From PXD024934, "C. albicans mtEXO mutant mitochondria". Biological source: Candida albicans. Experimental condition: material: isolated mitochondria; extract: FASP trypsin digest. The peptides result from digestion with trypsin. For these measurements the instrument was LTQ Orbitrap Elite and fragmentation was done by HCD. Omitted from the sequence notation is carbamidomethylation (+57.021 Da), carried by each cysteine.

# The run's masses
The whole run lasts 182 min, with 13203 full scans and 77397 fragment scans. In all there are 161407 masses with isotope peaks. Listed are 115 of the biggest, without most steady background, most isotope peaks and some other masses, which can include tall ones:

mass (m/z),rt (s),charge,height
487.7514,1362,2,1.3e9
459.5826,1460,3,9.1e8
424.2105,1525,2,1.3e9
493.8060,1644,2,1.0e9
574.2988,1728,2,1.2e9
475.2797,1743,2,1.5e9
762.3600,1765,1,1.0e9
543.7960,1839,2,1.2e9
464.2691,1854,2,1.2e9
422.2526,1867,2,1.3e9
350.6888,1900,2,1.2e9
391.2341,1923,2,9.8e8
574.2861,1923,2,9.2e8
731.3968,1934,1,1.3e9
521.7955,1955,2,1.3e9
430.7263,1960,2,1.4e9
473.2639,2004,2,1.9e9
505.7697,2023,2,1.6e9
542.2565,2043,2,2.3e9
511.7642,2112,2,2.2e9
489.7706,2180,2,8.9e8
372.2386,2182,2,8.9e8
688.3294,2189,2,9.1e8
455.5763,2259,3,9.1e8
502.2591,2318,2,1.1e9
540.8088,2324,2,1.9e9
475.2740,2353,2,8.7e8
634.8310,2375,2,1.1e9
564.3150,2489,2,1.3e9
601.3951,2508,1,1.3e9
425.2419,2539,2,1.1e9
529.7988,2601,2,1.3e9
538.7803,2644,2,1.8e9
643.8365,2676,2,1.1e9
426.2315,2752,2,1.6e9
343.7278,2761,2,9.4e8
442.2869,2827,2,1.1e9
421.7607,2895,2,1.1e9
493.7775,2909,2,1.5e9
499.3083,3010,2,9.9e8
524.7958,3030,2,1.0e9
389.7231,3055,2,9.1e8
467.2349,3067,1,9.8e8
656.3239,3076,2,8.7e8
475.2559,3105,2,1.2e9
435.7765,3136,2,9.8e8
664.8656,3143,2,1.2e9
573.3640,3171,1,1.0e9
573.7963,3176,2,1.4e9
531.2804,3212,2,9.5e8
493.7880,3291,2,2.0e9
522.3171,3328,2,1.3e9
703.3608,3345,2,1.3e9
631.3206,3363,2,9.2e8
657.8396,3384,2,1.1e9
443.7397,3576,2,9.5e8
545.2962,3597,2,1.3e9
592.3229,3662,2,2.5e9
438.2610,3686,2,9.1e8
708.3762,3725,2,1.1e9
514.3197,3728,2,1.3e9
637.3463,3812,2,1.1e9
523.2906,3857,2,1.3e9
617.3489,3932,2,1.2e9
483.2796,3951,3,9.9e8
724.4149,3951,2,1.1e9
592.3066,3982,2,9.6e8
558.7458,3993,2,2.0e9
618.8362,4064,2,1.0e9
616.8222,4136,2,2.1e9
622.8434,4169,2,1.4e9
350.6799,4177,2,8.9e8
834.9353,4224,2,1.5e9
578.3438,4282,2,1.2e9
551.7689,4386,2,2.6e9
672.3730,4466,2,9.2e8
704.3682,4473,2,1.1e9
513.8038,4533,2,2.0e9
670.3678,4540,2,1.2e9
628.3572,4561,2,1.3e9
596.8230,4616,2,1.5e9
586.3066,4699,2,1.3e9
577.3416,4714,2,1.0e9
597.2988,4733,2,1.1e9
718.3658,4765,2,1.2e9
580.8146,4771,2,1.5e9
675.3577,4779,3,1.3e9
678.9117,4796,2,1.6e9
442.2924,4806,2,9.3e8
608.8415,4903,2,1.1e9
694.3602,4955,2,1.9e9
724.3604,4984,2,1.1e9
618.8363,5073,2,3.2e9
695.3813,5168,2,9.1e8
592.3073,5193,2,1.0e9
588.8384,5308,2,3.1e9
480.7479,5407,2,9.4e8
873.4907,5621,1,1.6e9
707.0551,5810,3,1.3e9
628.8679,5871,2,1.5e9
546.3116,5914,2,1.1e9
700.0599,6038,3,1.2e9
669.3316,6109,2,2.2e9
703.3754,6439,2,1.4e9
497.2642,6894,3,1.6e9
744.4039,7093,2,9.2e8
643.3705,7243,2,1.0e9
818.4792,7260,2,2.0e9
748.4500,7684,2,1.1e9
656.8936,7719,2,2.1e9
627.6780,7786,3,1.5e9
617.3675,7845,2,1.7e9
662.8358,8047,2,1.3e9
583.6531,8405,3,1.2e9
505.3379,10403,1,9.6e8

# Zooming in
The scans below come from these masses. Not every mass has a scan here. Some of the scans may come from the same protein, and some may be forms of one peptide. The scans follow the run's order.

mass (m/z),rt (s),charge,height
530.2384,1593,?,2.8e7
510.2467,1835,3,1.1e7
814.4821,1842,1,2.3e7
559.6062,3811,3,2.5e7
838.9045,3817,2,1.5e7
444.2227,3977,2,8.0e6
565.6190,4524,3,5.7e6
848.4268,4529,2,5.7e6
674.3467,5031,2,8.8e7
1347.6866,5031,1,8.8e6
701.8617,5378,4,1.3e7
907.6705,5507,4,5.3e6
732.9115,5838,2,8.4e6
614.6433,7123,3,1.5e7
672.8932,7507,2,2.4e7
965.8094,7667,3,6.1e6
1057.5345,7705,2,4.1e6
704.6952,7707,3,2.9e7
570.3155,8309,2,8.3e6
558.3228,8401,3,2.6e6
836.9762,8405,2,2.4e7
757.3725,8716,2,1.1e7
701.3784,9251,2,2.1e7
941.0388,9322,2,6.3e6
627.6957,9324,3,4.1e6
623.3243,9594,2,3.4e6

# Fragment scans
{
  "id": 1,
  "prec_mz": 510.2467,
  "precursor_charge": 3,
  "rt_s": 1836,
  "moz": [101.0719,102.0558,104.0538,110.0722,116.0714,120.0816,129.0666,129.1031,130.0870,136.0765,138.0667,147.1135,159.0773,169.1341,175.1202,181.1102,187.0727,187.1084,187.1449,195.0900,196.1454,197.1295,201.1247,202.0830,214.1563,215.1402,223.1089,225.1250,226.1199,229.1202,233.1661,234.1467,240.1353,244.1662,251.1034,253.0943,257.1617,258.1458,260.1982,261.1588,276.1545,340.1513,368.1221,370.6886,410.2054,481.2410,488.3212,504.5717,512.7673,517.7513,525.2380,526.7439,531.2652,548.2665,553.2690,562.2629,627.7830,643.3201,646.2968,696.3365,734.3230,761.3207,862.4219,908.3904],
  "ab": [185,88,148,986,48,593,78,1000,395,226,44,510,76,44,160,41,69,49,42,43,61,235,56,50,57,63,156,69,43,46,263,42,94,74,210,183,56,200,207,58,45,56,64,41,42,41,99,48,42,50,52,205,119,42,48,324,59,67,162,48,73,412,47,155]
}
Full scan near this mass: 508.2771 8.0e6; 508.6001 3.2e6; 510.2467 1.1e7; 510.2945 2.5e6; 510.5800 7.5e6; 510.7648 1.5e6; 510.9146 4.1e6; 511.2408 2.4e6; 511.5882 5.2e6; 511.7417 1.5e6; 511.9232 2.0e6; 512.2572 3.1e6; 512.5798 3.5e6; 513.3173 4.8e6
Candidates:
- HDDVSNRVEAMQK, probability 99%
From: Protein phosphatase 2A structural subunit (TPD3, Q5ADN1)
Fragment matches:
imm(Q) 101.07
imm(E) 102.06
imm(M) 104.05
imm(H) 110.07
y1-H2O+ 129.10
y1-NH3+ 130.09
y1+ 147.11
b2+ 253.09
y2-H2O+ 257.16
y2-NH3+ 258.15
b3+ 368.12
prec-NH3+++ 504.57
b9++ 526.74
b10++ 562.26
b11++ 627.78
y12++ 696.34

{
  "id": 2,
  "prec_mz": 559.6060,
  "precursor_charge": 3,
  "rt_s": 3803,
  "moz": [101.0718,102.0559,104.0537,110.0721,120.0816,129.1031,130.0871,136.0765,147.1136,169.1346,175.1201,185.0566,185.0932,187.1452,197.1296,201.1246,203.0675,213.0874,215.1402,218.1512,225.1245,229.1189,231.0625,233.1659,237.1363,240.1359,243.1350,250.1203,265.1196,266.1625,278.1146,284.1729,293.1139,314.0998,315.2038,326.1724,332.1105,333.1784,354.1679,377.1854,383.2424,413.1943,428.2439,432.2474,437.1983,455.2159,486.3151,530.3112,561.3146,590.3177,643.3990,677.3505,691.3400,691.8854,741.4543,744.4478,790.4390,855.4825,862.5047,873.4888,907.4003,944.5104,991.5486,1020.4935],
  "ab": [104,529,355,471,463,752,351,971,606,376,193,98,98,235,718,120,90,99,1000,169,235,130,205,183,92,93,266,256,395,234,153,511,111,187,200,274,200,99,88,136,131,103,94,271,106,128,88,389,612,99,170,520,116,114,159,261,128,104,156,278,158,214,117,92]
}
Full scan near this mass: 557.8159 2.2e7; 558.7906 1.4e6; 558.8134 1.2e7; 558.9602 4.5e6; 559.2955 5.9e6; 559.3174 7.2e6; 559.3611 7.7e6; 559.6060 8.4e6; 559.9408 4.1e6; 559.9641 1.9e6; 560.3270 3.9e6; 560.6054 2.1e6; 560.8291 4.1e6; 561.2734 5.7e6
Candidates:
- MFQHLITDDQDSVK, probability 60%
From: Protein phosphatase 2A structural subunit (TPD3, Q5ADN1), if the peptide is right
Fragment matches:
imm(Q) 101.07
imm(M) 104.05
imm(H) 110.07
imm(F) 120.08
y1-H2O+ 129.10
y1-NH3+ 130.09
y1+ 147.11
y3-H2O+ 315.20
b6-NH3++ 377.19
y12-NH3++ 691.34
y8+ 907.40
y9+ 1020.49

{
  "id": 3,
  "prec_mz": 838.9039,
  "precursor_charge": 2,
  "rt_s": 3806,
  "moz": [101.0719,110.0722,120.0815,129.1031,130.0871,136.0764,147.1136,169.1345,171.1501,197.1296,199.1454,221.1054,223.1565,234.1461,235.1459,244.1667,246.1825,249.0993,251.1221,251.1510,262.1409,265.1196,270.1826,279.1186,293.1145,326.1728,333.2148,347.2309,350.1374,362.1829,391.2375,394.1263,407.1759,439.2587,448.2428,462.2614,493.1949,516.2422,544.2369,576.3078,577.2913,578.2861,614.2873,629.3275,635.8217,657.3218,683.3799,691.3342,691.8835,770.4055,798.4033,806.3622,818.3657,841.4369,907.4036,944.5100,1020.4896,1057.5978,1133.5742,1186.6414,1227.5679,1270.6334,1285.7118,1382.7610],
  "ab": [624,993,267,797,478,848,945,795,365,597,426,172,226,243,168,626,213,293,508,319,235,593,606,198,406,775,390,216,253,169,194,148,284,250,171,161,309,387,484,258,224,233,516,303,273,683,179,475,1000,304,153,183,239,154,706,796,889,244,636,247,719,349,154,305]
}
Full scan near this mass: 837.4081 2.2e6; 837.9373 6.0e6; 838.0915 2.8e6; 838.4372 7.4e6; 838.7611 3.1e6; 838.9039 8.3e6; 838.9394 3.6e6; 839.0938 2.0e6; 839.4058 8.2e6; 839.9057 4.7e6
Candidates:
- MFQHLITDDQDSVK, probability 99%
From: Protein phosphatase 2A structural subunit (TPD3, Q5ADN1)
Fragment matches:
imm(Q) 101.07
imm(H) 110.07
imm(F) 120.08
y1-H2O+ 129.10
y1-NH3+ 130.09
y1+ 147.11
y2+ 246.18
a2+ 251.12
b2+ 279.12
y3+ 333.21
b3+ 407.18
y4+ 448.24
a4+ 516.24
b4+ 544.24
y5+ 576.31
a5+ 629.33
y11++ 635.82
b5+ 657.32
y6+ 691.33
b6+ 770.41
y7+ 806.36
y8+ 907.40
y9+ 1020.49
y10+ 1133.57
y11+ 1270.63
Likely co-fragmented peptide: YEPVELPNKETLDK (2+), giving y2+ 262.14, b2+ 293.11, y8+ 944.51, y9+ 1057.60, y10+ 1186.64, y11+ 1285.71, y12+ 1382.76

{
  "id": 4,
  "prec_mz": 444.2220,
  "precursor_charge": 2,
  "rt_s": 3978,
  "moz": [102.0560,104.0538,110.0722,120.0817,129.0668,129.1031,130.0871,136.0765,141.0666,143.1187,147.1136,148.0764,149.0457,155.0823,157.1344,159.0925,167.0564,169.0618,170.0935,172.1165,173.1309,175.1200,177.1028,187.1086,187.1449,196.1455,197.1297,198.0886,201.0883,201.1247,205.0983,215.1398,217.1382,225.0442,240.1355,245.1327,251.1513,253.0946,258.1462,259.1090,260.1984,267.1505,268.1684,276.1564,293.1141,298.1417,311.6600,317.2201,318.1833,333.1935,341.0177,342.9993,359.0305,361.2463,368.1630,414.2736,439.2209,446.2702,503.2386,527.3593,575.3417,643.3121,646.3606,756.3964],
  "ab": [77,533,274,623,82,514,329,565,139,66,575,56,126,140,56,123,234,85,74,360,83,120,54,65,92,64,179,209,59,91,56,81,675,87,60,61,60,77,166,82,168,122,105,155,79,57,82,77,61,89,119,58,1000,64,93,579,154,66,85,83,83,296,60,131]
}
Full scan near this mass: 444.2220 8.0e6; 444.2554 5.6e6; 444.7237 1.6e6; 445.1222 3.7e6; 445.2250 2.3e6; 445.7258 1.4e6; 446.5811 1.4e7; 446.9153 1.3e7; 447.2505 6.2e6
Candidates:
- MLGFYEK, probability 98%
From: Metalloendopeptidase (PRD1, Q5A2A7)
Fragment matches:
imm(E) 102.06
imm(M) 104.05
imm(F) 120.08
y1-H2O+ 129.10
y1-NH3+ 130.09
imm(Y) 136.08
y1+ 147.11
a2+ 217.14
b2+ 245.13
y2-H2O+ 258.15
y2+ 276.16
int. LGF 318.18
int. GFY 368.16
y3+ 439.22
y5+ 643.31
y6+ 756.40

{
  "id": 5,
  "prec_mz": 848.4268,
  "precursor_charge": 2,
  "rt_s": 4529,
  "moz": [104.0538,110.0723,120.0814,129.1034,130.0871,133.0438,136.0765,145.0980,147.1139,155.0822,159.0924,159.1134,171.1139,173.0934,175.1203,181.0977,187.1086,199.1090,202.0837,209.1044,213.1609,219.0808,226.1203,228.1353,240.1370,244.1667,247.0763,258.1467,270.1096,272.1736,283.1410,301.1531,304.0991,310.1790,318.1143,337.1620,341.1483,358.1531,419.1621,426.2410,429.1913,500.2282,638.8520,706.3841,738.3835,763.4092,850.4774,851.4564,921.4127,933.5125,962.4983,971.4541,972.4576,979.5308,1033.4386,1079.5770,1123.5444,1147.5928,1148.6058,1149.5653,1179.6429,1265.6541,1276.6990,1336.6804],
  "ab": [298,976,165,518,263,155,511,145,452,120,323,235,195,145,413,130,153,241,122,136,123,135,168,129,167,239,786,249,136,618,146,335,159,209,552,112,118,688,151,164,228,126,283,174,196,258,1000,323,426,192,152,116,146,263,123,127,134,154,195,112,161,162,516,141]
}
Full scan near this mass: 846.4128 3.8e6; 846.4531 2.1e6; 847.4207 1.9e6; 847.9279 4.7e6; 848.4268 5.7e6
Candidates:
- YGHAANFGLGPGYLEK selected as M+2, probability 90%
From: Metalloendopeptidase (PRD1, Q5A2A7)
Fragment matches:
imm(H) 110.07
imm(F) 120.08
y1-H2O+ 129.10
y1-NH3+ 130.09
imm(Y) 136.08
y1+ 147.11
int. GLG 228.14
y2-H2O+ 258.15
int. GHAA 337.16
b3+ 358.15
b4+ 429.19
b5+ 500.23
y6+ 706.38
y7+ 763.41
y9+ 933.51
b10-NH3+ 971.45
b10-NH3+ M+1 972.46
y12+ 1265.65
Likely co-fragmented peptide: MDATPTVQLNNTVYK (2+), giving b2+ 247.08, y2+ 310.18, b3+ 318.11, b4+ 419.16, y6+ 738.38, y8+ 979.53, y10+ 1179.64, y11+ 1276.70

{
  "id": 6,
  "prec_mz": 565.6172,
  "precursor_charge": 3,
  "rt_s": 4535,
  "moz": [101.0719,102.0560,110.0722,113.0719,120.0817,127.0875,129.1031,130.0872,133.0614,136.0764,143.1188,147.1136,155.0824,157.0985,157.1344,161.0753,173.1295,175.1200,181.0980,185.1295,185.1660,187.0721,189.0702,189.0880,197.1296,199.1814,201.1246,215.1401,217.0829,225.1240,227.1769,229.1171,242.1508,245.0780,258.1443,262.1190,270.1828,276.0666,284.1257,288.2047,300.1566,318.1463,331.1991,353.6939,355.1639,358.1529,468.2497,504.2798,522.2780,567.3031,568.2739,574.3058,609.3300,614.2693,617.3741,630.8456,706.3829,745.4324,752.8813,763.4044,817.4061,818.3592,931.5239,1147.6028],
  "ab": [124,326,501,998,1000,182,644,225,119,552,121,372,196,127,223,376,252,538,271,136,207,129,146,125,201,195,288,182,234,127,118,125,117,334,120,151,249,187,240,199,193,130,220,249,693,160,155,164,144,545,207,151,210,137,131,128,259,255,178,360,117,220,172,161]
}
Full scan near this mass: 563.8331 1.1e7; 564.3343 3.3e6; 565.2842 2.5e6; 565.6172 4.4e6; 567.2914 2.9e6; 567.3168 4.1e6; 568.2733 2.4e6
Candidates:
- YGHAANFGLGPGYLEK selected as M+1, probability 90%
From: Metalloendopeptidase (PRD1, Q5A2A7)
Fragment matches:
imm(E) 102.06
imm(H) 110.07
imm(F) 120.08
y1-H2O+ 129.10
y1-NH3+ 130.09
imm(Y) 136.08
y1+ 147.11
y2-H2O+ 258.14
int. PGY 318.15
y6++ 353.69
b3+ 358.15
y5+ 609.33
b6+ 614.27
y6+ 706.38
y7+ 763.40
b8+ 818.36

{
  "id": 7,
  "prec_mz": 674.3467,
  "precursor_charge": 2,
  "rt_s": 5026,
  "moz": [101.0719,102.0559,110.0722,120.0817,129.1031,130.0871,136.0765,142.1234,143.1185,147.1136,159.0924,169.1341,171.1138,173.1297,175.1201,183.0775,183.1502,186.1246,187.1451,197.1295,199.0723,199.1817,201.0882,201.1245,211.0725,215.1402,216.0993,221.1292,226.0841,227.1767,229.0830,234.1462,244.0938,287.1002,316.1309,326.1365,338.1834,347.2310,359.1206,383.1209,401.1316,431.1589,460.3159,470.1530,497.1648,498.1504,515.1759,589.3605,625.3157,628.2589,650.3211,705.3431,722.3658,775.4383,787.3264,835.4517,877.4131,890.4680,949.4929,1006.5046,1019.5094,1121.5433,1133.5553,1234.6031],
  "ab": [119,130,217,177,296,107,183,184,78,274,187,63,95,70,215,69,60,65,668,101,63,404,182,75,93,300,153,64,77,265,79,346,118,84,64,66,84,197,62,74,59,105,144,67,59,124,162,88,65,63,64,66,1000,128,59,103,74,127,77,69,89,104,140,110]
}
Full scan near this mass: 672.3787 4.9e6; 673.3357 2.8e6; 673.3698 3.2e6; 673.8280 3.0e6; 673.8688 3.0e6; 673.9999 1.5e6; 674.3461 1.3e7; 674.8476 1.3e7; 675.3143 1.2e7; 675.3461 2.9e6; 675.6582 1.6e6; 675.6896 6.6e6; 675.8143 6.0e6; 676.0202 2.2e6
Candidates:
- ITNEDWEIISK, probability 99%
From: Protein phosphatase 2A structural subunit (TPD3, Q5ADN1)
Fragment matches:
imm(E) 102.06
y1-H2O+ 129.10
y1-NH3+ 130.09
y1+ 147.11
imm(W) 159.09
a2+ 187.15
b2-H2O+ 197.13
b2+ 215.14
y2+ 234.15
y3+ 347.23
int. NED 359.12
int. EDW 431.16
y4+ 460.32
y5+ 589.36
y6+ 775.44
y7+ 890.47
y8+ 1019.51
y9+ 1133.56
y10+ 1234.60

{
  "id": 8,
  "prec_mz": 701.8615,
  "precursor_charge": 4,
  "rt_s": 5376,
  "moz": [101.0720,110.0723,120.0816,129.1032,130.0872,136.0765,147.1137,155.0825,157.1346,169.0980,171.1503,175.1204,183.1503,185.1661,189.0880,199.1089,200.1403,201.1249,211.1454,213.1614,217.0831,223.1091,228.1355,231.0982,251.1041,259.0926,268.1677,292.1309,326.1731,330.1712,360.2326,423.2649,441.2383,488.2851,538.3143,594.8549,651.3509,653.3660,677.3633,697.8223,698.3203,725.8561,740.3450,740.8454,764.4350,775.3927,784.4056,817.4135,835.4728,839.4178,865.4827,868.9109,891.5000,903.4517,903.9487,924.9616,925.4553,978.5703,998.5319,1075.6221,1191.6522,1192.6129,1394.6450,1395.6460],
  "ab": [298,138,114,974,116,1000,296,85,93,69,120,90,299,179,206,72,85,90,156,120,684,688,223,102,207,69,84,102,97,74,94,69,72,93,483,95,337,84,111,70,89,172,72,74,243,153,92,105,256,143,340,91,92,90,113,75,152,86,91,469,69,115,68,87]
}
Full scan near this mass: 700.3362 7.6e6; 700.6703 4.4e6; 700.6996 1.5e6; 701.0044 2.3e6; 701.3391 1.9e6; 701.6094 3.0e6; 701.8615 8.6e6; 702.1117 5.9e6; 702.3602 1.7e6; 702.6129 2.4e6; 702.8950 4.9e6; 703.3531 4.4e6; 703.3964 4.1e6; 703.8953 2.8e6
Candidates:
- VVKPDSASVWHEDVQQYAIYQNVK selected as M+1, probability 90%
From: Metalloendopeptidase (PRD1, Q5A2A7)
Fragment matches:
imm(Q) 101.07
imm(H) 110.07
y1-H2O+ 129.10
y1-NH3+ 130.09
imm(Y) 136.08
y1+ 147.11
a2+ 171.15
y4+ 488.29
y5+ 651.35
y11++ 677.36
b13++ 725.86
y6+ 764.44
b14++ 775.39
y7+ 835.47
b15++ 839.42
b9-H2O+ 865.48
b16++ 903.45
b16++ M+1 903.95
y8+ 998.53

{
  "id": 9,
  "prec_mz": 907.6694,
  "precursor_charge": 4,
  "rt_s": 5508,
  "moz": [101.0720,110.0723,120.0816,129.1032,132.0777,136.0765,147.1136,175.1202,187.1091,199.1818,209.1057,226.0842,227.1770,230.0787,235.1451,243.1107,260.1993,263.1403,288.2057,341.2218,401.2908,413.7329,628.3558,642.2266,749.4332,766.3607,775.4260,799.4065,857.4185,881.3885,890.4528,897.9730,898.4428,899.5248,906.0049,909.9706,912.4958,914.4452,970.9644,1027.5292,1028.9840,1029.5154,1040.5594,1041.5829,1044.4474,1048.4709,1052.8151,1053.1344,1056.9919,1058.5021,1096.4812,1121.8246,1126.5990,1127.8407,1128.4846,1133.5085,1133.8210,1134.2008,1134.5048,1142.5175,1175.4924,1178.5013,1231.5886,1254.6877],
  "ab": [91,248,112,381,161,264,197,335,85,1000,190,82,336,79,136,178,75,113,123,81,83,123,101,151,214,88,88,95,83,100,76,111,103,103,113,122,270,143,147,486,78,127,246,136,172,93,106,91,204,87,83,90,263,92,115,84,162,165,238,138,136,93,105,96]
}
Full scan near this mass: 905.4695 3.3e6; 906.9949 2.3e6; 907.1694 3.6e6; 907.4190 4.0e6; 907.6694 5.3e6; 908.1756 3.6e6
Candidates:
- LLNQGDKIDNDDGN[+0.9840]GDNNDNNDKVDYSNFIIR selected as M+2, probability 40%
- LLNQGDKIDN[+0.9840]DDGNGDNNDNNDKVDYSNFIIR selected as M+2, probability 25%
- LLNQGDKIDNDDGNGDNNDNNDKVDYSNFIIR selected as M+3, probability 20%
Deamidation and a 13C precursor both add about 1 Da.
From: Protein phosphatase 2A structural subunit (TPD3, Q5ADN1)
Fragment matches (first sequence):
imm(Q) 101.07
imm(F) 120.08
imm(Y) 136.08
y1+ 175.12
a2+ 199.18
b2+ 227.18
int. DN 230.08
int. NQ 243.11
y2+ 288.21
b3+ 341.22
y3+ 401.29
y6+ 749.43
y13++ 799.41
y7+ 912.50
y16++ 970.96
y8+ 1027.53
y18-NH3++ 1048.47
y28+++ 1053.13
y18++ 1056.99
y9+ 1126.60
y30+++ 1133.82
y20-NH3++ 1134.50
y10+ 1254.69

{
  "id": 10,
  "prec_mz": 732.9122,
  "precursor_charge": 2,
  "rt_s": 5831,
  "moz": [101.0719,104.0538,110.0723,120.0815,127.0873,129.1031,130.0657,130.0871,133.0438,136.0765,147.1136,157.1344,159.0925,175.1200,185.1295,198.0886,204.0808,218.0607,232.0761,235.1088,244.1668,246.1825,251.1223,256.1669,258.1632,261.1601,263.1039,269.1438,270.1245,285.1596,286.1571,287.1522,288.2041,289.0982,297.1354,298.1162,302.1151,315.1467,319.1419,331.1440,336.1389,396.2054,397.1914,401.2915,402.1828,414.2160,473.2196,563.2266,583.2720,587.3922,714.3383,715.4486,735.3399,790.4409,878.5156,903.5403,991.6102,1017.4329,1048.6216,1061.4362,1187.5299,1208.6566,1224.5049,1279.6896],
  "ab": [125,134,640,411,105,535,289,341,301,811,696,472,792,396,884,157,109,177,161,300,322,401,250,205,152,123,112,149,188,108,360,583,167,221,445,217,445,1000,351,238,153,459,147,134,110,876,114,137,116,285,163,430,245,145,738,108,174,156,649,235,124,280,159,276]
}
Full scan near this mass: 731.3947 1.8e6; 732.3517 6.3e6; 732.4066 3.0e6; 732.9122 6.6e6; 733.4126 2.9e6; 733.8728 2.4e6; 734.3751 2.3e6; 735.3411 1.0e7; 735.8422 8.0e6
Candidates:
- IAACGLYQSVIIR selected as M+1, probability 99%
From: Protein phosphatase 2A structural subunit (TPD3, Q5ADN1)
Fragment matches:
imm(Q) 101.07
imm(C(cam)) 133.04
imm(Y) 136.08
a2+ 157.13
y1+ 175.12
b2+ 185.13
b3+ 256.17
y2+ 288.20
int. ACG 289.10
int. CGL 331.14
y3+ 401.29
int. ACGL 402.18
b5+ 473.22
y5+ 587.39
y6+ 715.45
y7+ 878.52
y8+ 991.61
y9+ 1048.62
y10+ 1208.66
y11+ 1279.69

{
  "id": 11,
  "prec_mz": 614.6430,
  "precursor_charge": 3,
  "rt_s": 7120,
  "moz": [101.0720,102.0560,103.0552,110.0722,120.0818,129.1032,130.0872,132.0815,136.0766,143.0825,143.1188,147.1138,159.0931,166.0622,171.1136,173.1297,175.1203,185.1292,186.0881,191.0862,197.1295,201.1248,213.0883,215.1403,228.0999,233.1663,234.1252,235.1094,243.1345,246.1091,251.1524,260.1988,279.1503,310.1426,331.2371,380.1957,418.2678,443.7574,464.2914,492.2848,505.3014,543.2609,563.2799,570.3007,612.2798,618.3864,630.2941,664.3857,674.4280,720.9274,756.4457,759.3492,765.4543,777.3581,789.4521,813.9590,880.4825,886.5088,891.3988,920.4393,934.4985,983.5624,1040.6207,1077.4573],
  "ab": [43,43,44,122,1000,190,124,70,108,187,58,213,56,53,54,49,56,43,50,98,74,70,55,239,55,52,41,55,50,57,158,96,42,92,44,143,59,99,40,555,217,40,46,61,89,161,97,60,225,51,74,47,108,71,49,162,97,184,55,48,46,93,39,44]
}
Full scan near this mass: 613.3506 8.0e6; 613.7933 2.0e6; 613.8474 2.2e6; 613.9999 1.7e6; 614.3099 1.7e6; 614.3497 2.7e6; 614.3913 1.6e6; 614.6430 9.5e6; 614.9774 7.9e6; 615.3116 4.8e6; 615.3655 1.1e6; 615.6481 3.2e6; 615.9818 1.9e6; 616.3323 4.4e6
Candidates:
- IHEYSFNADFLSSALK, probability 99%
From: Protein phosphatase 2A structural subunit (TPD3, Q5ADN1)
Fragment matches:
imm(E) 102.06
imm(H) 110.07
imm(F) 120.08
y1-H2O+ 129.10
y1-NH3+ 130.09
imm(Y) 136.08
y1+ 147.11
int. AL 185.13
int. NA 186.09
y4-NH3++ 201.12
int. SSA-H2O 228.10
int. SF 235.11
int. SSA 246.11
b2+ 251.15
y2+ 260.20
y3+ 331.24
b3+ 380.20
y4+ 418.27
y5+ 505.30
b4+ 543.26
b5-H2O+ 612.28
y6+ 618.39
b5+ 630.29
b6-H2O+ 759.35
y7+ 765.45
b6+ 777.36
y8+ 880.48
b7+ 891.40
y9-NH3+ 934.50

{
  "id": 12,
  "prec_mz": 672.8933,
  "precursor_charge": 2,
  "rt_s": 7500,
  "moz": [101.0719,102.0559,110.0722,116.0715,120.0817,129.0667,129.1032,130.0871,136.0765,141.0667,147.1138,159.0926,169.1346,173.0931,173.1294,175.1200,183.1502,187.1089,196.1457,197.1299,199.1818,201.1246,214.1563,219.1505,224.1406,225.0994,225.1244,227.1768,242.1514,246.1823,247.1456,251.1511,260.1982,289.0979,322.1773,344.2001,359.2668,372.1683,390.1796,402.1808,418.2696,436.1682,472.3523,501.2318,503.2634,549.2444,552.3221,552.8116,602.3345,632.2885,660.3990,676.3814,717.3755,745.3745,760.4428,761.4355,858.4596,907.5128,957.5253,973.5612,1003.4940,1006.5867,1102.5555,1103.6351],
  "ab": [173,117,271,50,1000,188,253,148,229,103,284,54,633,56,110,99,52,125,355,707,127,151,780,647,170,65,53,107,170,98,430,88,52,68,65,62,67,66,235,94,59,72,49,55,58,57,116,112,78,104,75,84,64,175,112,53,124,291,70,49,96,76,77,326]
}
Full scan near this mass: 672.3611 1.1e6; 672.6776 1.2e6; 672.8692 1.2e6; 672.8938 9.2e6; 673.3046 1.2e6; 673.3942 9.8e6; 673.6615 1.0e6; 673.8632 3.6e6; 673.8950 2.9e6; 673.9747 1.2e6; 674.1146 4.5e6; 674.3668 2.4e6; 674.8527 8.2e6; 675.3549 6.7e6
Candidates:
- QLPVFCQLLVK, probability 99%
From: Protein phosphatase 2A structural subunit (TPD3, Q5ADN1)
Fragment matches:
a1+ 101.07
imm(F) 120.08
y1-H2O+ 129.10
y1-NH3+ 130.09
y1+ 147.11
a2+ 214.16
b2-H2O+ 224.14
b2-NH3+ 225.12
b2+ 242.15
y2+ 246.18
b3-NH3+ 322.18
int. PVF 344.20
y3+ 359.27
int. CQL 402.18
int. FCQ 436.17
y4+ 472.35
y9++ 552.32
int. PVFCQ 632.29
a6+ 717.38
b6+ 745.37
y6+ 760.44
y7+ 907.51
y8+ 1006.59
y9+ 1103.64

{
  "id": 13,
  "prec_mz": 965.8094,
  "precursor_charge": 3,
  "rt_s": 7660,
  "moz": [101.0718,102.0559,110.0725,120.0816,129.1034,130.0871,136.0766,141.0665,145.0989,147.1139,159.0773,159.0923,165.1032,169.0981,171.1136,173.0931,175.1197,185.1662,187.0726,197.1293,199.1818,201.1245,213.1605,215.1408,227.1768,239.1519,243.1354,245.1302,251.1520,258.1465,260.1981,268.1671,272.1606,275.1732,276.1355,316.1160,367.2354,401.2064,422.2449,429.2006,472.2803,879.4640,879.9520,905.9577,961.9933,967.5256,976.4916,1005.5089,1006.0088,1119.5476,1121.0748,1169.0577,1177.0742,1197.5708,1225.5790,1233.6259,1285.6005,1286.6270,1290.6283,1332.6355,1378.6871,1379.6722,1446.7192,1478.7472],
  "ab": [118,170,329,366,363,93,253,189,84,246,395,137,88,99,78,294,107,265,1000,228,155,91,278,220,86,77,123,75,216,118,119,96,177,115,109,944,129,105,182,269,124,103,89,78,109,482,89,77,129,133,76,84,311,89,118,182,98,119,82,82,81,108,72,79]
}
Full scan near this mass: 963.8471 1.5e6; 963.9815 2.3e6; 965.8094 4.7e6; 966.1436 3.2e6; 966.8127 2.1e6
Candidates:
- GEEIIDNNSIEQWSRPDVYQVFQK selected as M+1, probability 90%
From: Metalloendopeptidase (PRD1, Q5A2A7)
Fragment matches:
imm(Q) 101.07
imm(E) 102.06
imm(F) 120.08
y1-H2O+ 129.10
y1-NH3+ 130.09
imm(Y) 136.08
y1+ 147.11
a2+ 159.08
imm(W) 159.09
b2+ 187.07
int. II-CO 199.18
int. SI 201.12
int. EI-CO 215.14
int. II 227.18
int. EI 243.14
y2-NH3+ 258.15
y2+ 275.17
int. FQ 276.14
b3+ 316.12
a4+ 401.21
y3+ 422.24
b4+ 429.20
y15++ 961.99
y16++ 1005.51
y16++ M+1 1006.01
y18++ 1119.55
y19++ 1177.07
y20++ 1233.63

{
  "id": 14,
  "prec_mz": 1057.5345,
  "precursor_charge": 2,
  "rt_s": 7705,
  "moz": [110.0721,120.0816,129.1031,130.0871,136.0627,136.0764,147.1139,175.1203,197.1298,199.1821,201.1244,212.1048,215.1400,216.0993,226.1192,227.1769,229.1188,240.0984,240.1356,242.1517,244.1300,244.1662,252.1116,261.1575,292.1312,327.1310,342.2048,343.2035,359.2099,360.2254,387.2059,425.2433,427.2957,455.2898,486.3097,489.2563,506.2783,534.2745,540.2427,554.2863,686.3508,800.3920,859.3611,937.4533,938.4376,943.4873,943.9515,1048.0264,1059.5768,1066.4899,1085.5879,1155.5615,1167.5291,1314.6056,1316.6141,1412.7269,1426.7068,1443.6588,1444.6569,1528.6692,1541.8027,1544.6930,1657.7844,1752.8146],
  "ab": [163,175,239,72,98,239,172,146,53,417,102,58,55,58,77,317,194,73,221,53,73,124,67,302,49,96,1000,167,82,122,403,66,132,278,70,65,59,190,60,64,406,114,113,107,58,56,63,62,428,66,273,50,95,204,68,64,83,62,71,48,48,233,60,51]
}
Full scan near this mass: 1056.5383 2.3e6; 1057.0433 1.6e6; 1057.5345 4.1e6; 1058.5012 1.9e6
Candidates:
- LIDLLTEFTEHNPNDVNK selected as M+2, probability 90%
From: Protein phosphatase 2A structural subunit (TPD3, Q5ADN1)
Fragment matches:
imm(H) 110.07
imm(F) 120.08
y1-H2O+ 129.10
y1-NH3+ 130.09
y1+ 147.11
int. LT-H2O 197.13
a2+ 199.18
int. ID-CO 201.12
int. NP 212.10
int. LT 215.14
b2+ 227.18
int. ID 229.12
y2-NH3+ 244.13
int. HN 252.11
y2+ 261.16
int. PND 327.13
b3+ 342.20
y3-NH3+ 343.20
y3+ 360.23
a4+ 427.30
b4+ 455.29
int. PNDVN 540.24
y6+ 686.35
y7+ 800.39
y8+ 937.45
prec-NH3++ 1048.03
y9+ 1066.49
y10+ 1167.53
y11+ 1314.61
b12+ 1426.71
y12+ 1443.66
y12+ M+1 1444.66
y13+ 1544.69
y14+ 1657.78
b15+ 1752.81

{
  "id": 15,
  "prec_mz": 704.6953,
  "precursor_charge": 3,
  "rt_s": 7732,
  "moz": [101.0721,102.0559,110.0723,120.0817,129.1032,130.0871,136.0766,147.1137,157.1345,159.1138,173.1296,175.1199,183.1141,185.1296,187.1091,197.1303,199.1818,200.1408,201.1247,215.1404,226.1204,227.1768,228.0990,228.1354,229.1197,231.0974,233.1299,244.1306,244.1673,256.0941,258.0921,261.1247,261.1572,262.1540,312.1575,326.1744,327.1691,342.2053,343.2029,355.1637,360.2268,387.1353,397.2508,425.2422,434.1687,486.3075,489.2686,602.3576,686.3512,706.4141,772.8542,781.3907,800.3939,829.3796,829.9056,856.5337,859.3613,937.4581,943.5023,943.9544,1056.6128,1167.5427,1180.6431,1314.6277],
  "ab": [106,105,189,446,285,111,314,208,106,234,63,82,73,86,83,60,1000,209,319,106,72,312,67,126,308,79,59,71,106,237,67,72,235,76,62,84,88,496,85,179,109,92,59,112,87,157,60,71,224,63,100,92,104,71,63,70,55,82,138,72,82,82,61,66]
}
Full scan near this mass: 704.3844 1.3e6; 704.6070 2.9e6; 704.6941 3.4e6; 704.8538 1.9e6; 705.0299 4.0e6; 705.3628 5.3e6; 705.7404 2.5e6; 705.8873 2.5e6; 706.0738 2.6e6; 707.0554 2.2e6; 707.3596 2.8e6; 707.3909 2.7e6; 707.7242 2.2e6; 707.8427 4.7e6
Candidates:
- LIDLLTEFTEHNPNDVNK, probability 99%
From: Protein phosphatase 2A structural subunit (TPD3, Q5ADN1)
Fragment matches:
imm(E) 102.06
imm(H) 110.07
imm(F) 120.08
y1-H2O+ 129.10
y1-NH3+ 130.09
y1+ 147.11
int. LT-H2O 197.13
a2+ 199.18
int. ID-CO 201.12
int. LT 215.14
b2+ 227.18
int. ID 229.12
int. TE 231.10
y2-NH3+ 244.13
y2+ 261.16
b3+ 342.21
y3-NH3+ 343.20
y3+ 360.23
y6+ 686.35
y13++ 772.85
y7+ 800.39
y8+ 937.46
y10+ 1167.54
y11+ 1314.63

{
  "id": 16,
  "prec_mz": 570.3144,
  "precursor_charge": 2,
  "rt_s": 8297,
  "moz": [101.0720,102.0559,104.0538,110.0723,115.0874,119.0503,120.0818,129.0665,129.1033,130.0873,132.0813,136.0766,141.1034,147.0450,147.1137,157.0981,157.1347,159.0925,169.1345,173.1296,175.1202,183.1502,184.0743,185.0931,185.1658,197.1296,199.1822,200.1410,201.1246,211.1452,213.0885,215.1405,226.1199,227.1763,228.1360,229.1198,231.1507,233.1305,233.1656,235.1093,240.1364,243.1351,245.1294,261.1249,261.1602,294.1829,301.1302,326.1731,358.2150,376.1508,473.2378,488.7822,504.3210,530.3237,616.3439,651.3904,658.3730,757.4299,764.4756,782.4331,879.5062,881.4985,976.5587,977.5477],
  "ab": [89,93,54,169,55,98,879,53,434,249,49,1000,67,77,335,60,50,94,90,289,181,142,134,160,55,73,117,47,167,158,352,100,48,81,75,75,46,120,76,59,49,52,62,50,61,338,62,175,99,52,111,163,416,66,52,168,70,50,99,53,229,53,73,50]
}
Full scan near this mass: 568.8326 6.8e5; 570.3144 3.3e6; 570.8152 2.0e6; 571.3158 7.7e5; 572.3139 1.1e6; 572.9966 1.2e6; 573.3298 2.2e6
Candidates:
- YPDIFPIFK, probability 99%
From: Metalloendopeptidase (PRD1, Q5A2A7)
Fragment matches:
imm(F) 120.08
y1-H2O+ 129.10
y1-NH3+ 130.09
imm(Y) 136.08
y1+ 147.11
int. PI-CO 183.15
int. PD-CO 185.09
int. DI-CO 201.12
int. PI 211.15
int. PD 213.09
int. DI 229.12
a2+ 233.13
int. IF-CO 233.17
int. FP 245.13
b2+ 261.12
int. IF 261.16
y2+ 294.18
int. PDI 326.17
int. IFP 358.22
b3+ 376.15
y8++ 488.78
y4+ 504.32
y5+ 651.39
y6+ 764.48
y7+ 879.51
y8+ 976.56

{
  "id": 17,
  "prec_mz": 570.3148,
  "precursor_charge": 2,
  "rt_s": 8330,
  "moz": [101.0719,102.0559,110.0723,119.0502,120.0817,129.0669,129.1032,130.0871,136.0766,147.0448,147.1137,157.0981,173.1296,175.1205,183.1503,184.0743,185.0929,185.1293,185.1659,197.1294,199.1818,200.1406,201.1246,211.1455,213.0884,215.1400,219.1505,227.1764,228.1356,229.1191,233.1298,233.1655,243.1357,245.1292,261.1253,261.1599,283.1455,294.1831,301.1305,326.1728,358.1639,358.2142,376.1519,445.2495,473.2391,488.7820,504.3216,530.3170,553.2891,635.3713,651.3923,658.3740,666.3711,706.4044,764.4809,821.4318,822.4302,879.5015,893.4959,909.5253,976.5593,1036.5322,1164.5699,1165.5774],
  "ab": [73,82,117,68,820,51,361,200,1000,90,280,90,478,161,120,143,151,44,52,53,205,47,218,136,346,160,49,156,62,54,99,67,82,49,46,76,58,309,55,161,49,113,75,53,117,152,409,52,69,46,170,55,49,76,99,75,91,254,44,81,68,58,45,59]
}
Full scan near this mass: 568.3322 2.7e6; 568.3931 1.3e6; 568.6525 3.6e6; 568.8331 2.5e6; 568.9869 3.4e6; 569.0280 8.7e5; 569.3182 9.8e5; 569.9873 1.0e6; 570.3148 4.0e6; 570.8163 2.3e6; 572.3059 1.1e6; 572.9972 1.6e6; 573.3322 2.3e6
Same precursor as scan 16. Shared peaks include that scan's y1+, y2+, y4+, y5+, y6+, y7+, y8+ and y8++.
Candidates:
- YPDIFPIFK, probability 99%
From: Metalloendopeptidase (PRD1, Q5A2A7)
Fragment matches:
imm(F) 120.08
y1-H2O+ 129.10
y1-NH3+ 130.09
imm(Y) 136.08
y1+ 147.11
int. PI-CO 183.15
int. PD-CO 185.09
int. DI-CO 201.12
int. PI 211.15
int. PD 213.09
int. DI 229.12
a2+ 233.13
int. IF-CO 233.17
int. FP 245.13
b2+ 261.13
int. IF 261.16
y2+ 294.18
int. PDI 326.17
int. IFP 358.21
b3+ 376.15
int. PDIF 473.24
y8++ 488.78
y4+ 504.32
y5+ 651.39
y6+ 764.48
y7+ 879.50
y8+ 976.56

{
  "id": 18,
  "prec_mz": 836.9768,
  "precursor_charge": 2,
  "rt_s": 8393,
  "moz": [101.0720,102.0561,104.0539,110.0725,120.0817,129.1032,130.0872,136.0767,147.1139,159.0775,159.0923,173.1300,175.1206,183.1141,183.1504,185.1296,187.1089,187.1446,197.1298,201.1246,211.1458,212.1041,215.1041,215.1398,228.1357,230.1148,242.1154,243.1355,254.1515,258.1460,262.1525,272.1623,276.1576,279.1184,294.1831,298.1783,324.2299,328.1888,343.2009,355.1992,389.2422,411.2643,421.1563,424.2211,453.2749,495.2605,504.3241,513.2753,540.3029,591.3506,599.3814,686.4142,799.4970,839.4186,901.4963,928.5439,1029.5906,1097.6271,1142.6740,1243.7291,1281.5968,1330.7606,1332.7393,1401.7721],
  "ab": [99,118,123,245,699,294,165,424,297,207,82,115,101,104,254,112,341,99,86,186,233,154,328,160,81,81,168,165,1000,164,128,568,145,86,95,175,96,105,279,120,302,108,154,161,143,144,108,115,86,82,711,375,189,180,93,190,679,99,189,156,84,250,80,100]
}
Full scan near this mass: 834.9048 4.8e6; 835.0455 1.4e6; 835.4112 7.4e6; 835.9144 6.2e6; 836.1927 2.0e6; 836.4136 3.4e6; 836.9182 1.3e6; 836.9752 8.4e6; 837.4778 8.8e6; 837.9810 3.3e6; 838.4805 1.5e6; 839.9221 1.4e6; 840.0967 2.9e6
Candidates:
- ASLASTITELSPILEK, probability 99%
From: Protein phosphatase 2A structural subunit (TPD3, Q5ADN1)
Fragment matches:
imm(E) 102.06
y1-H2O+ 129.10
y1-NH3+ 130.09
y1+ 147.11
b2+ 159.08
int. SL-CO 173.13
int. SL-H2O 183.11
int. PI-CO 183.15
int. LA 185.13
int. TI-CO 187.14
int. TI-H2O 197.13
int. SL 201.12
int. PI 211.15
int. TI 215.14
int. EL 243.14
b3-H2O+ 254.15
y2-H2O+ 258.15
b3+ 272.16
y2+ 276.16
int. LSP 298.18
int. PIL 324.23
b4+ 343.20
y3+ 389.24
int. LSPI 411.26
int. PILE 453.27
b6-H2O+ 513.28
y5+ 599.38
y6+ 686.41
y7+ 799.50
y8+ 928.54
y9+ 1029.59
y10+ 1142.67
y11+ 1243.73
y12+ 1330.76

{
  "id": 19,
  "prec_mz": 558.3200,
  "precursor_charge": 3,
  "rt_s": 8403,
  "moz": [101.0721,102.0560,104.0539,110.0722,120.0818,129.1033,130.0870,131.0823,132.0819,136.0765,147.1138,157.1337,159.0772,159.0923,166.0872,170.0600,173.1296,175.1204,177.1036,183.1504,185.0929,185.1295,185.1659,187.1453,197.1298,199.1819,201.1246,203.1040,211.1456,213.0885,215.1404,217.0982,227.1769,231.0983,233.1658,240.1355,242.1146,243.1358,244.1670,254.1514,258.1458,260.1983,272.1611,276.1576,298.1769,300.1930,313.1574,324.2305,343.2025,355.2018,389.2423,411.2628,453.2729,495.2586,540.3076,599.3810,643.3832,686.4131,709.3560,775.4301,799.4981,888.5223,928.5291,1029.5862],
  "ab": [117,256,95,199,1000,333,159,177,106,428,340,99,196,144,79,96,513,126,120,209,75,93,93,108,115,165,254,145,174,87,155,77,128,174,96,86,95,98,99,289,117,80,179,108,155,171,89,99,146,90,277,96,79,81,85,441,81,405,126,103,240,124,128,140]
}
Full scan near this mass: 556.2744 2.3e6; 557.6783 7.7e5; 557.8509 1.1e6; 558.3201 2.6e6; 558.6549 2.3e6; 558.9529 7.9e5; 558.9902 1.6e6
The same neutral mass as scan 18, at another charge and at about the same time. The peaks in common include that scan's b4+, y1+, y2+, y3+, y5+, y6+, y7+ and y9+.
Candidates:
- ASLASTITELSPILEK, probability 99%
From: Protein phosphatase 2A structural subunit (TPD3, Q5ADN1)
Fragment matches:
imm(E) 102.06
y1-H2O+ 129.10
y1-NH3+ 130.09
a2+ 131.08
y1+ 147.11
b2+ 159.08
a3+ 244.17
b3-H2O+ 254.15
y2-H2O+ 258.15
b3+ 272.16
y2+ 276.16
int. LSP 298.18
y5++ 300.19
int. PIL 324.23
b4+ 343.20
y3+ 389.24
int. LSPI 411.26
int. PILE 453.27
y5+ 599.38
y6+ 686.41
y7+ 799.50
y9+ 1029.59

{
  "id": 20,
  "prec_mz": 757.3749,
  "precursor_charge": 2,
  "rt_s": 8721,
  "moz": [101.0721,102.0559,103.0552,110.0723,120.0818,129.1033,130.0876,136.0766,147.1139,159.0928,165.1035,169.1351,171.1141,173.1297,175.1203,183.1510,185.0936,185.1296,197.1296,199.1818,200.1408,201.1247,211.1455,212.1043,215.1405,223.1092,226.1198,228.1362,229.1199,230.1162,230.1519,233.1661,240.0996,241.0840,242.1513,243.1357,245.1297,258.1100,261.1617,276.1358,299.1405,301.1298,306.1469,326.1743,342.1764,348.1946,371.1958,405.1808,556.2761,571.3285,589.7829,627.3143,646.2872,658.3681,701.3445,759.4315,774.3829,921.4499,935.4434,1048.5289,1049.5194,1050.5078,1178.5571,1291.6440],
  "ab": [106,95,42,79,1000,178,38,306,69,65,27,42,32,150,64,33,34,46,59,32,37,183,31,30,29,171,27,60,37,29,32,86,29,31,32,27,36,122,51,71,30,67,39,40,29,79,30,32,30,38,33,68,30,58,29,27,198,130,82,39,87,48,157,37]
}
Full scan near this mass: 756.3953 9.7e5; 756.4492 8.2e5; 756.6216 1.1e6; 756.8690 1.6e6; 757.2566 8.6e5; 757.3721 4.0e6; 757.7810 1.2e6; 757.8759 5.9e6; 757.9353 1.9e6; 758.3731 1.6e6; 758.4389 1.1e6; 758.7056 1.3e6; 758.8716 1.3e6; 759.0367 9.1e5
Candidates:
- KPNSEAFFQEIFG, probability 99%
From: Metalloendopeptidase (PRD1, Q5A2A7)
Fragment matches:
imm(Q) 101.07
imm(E) 102.06
imm(F) 120.08
y2+ 223.11
int. QEI 371.20
int. FQE 405.18
b5+ 556.28
b10++ 589.78
b6+ 627.31
int. PNSEAF 646.29
b7+ 774.38
b8+ 921.45
b9+ 1049.52
b10+ 1178.56
b11+ 1291.64

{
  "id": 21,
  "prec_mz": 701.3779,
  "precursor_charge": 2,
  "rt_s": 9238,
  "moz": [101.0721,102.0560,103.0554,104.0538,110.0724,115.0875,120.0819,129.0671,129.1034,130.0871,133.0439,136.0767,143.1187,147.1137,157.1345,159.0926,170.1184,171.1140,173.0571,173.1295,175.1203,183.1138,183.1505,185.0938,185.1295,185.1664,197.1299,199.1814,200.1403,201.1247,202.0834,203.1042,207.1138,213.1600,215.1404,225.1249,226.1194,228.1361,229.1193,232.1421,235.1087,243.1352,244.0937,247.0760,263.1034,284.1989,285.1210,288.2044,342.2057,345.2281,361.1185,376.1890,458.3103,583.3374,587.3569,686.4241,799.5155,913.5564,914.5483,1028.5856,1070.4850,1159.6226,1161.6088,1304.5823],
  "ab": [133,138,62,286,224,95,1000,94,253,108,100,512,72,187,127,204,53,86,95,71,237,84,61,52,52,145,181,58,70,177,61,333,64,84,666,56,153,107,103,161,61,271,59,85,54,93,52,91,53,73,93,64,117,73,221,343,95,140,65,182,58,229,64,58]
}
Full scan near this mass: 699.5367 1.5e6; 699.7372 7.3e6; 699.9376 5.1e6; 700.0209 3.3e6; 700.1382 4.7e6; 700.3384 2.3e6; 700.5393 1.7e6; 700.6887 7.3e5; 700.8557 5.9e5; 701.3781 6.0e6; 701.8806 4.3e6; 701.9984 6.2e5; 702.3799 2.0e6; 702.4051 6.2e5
Candidates:
- EIMDNLVELLGR, probability 99%
From: Metalloendopeptidase (PRD1, Q5A2A7)
Fragment matches:
a1+ 102.06
imm(M) 104.05
y1+ 175.12
a2+ 215.14
b2-H2O+ 225.12
y2+ 232.14
b2+ 243.14
int. LLG 284.20
int. LVE 342.21
y3+ 345.23
int. MDN 361.12
y4+ 458.31
y5+ 587.36
y6+ 686.42
y7+ 799.52
y8+ 913.56
y9+ 1028.59
y10+ 1159.62

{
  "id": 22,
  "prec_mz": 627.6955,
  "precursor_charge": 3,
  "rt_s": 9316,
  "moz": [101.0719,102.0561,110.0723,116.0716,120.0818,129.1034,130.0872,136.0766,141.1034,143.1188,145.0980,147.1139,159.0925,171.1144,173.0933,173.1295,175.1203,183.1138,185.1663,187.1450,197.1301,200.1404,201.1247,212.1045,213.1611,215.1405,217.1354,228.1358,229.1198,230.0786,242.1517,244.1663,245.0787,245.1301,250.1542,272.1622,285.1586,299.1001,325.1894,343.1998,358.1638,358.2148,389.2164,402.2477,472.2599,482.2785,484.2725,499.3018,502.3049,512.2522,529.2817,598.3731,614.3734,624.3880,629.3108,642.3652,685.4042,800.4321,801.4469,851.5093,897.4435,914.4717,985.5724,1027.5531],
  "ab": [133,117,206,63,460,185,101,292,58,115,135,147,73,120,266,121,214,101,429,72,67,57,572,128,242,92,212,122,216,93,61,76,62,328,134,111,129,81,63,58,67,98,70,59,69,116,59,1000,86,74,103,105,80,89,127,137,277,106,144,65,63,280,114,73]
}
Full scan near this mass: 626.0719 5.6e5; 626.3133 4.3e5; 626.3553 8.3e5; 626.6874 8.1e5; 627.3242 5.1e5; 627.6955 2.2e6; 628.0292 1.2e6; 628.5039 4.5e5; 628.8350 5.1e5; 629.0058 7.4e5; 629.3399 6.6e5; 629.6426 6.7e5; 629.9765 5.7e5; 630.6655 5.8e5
Candidates:
- VLPFINGLINDSVPNIR, probability 99%
From: Protein phosphatase 2A structural subunit (TPD3, Q5ADN1)
Fragment matches:
imm(F) 120.08
y1+ 175.12
a2+ 185.17
b2+ 213.16
y4++ 250.15
int. ING 285.16
int. PNI 325.19
int. LPF 358.21
y3+ 402.25
int. PFIN 472.26
y4-NH3+ 482.28
y4+ 499.30
int. PFING 529.28
y5+ 598.37
int. PFINGL 642.37
y6+ 685.40
y7+ 800.43
y8-NH3+ 897.44
y8+ 914.47
y9+ 1027.55

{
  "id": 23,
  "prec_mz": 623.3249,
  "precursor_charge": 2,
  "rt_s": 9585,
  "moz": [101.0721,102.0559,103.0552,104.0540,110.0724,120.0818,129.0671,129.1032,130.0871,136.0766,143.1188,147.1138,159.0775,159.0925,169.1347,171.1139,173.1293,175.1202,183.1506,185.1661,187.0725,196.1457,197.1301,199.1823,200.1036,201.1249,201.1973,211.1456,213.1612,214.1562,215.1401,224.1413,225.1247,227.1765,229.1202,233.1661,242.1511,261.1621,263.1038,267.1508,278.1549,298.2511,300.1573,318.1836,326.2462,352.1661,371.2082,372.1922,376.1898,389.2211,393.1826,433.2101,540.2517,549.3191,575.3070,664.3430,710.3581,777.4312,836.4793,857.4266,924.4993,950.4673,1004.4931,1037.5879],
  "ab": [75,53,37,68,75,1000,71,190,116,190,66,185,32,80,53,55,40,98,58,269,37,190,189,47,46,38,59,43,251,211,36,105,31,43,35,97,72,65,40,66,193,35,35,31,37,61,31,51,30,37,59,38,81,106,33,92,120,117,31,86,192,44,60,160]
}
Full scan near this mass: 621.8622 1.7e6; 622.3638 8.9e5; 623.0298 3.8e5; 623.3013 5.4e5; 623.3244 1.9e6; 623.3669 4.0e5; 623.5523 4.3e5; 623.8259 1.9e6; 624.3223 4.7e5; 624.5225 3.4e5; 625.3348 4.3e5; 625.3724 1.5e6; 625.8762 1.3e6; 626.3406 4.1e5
Candidates:
- QLFFGIFDMK, probability 99%
From: Metalloendopeptidase (PRD1, Q5A2A7)
Fragment matches:
a1+ 101.07
imm(M) 104.05
imm(F) 120.08
y1-H2O+ 129.10
y1-NH3+ 130.09
int. GI-CO 143.12
y1+ 147.11
int. GI 171.11
a2+ 214.16
b2-H2O+ 224.14
b2-NH3+ 225.12
int. LF-CO 233.17
b2+ 242.15
int. LF 261.16
int. FD 263.10
y2+ 278.15
int. FGI 318.18
int. FFG 352.17
b3-H2O+ 371.21
b3-NH3+ 372.19
int. IFD 376.19
b3+ 389.22
y3+ 393.18
int. GIFD 433.21
y4+ 540.25
b5-H2O+ 575.31
y6+ 710.36
y7+ 857.43
y8+ 1004.49

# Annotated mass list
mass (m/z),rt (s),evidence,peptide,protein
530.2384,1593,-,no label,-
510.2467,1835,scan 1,HDDVSNRVEAMQK,TPD3
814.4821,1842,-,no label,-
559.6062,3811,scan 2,MFQHLITDDQDSVK (uncertain),"TPD3, if the peptide is right"
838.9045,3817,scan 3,MFQHLITDDQDSVK,TPD3
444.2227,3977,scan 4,MLGFYEK,PRD1
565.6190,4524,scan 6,YGHAANFGLGPGYLEK selected as M+1,PRD1
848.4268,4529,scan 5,YGHAANFGLGPGYLEK selected as M+2,PRD1
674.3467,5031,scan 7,ITNEDWEIISK,TPD3
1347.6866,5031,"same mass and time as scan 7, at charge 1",ITNEDWEIISK,TPD3
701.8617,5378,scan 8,VVKPDSASVWHEDVQQYAIYQNVK selected as M+1,PRD1
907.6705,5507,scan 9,LLNQGDKIDNDDGN[+0.9840]GDNNDNNDKVDYSNFIIR selected as M+2 (uncertain),TPD3
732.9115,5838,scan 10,IAACGLYQSVIIR selected as M+1,TPD3
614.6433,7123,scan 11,IHEYSFNADFLSSALK,TPD3
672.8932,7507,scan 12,QLPVFCQLLVK,TPD3
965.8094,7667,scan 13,GEEIIDNNSIEQWSRPDVYQVFQK selected as M+1,PRD1
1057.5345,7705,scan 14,LIDLLTEFTEHNPNDVNK selected as M+2,TPD3
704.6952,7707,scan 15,LIDLLTEFTEHNPNDVNK,TPD3
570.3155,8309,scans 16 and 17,YPDIFPIFK,PRD1
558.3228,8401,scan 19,ASLASTITELSPILEK,TPD3
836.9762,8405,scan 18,ASLASTITELSPILEK,TPD3
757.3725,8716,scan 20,KPNSEAFFQEIFG,PRD1
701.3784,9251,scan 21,EIMDNLVELLGR,PRD1
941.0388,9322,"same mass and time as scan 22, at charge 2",VLPFINGLINDSVPNIR,TPD3
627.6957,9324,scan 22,VLPFINGLINDSVPNIR,TPD3
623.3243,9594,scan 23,QLFFGIFDMK,PRD1

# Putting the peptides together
- Scans 1, 3, 7, 9, 10, 11, 12, 14, 15, 18, 19 and 22: 10 peptides of Protein phosphatase 2A structural subunit (TPD3, Q5ADN1). These scans cover residues 20-32, 144-156, 191-233, 250-265, 321-331, 360-375, 503-534 and 557-573 of its 643 residues. Scan 2 may belong here too.
- Scans 4, 5, 6, 8, 13, 16, 17, 20, 21 and 23: 8 peptides of Metalloendopeptidase (PRD1, Q5A2A7). These scans cover residues 112-135, 232-240, 379-385, 394-417, 440-455, 573-582 and 678-702 of its 702 residues.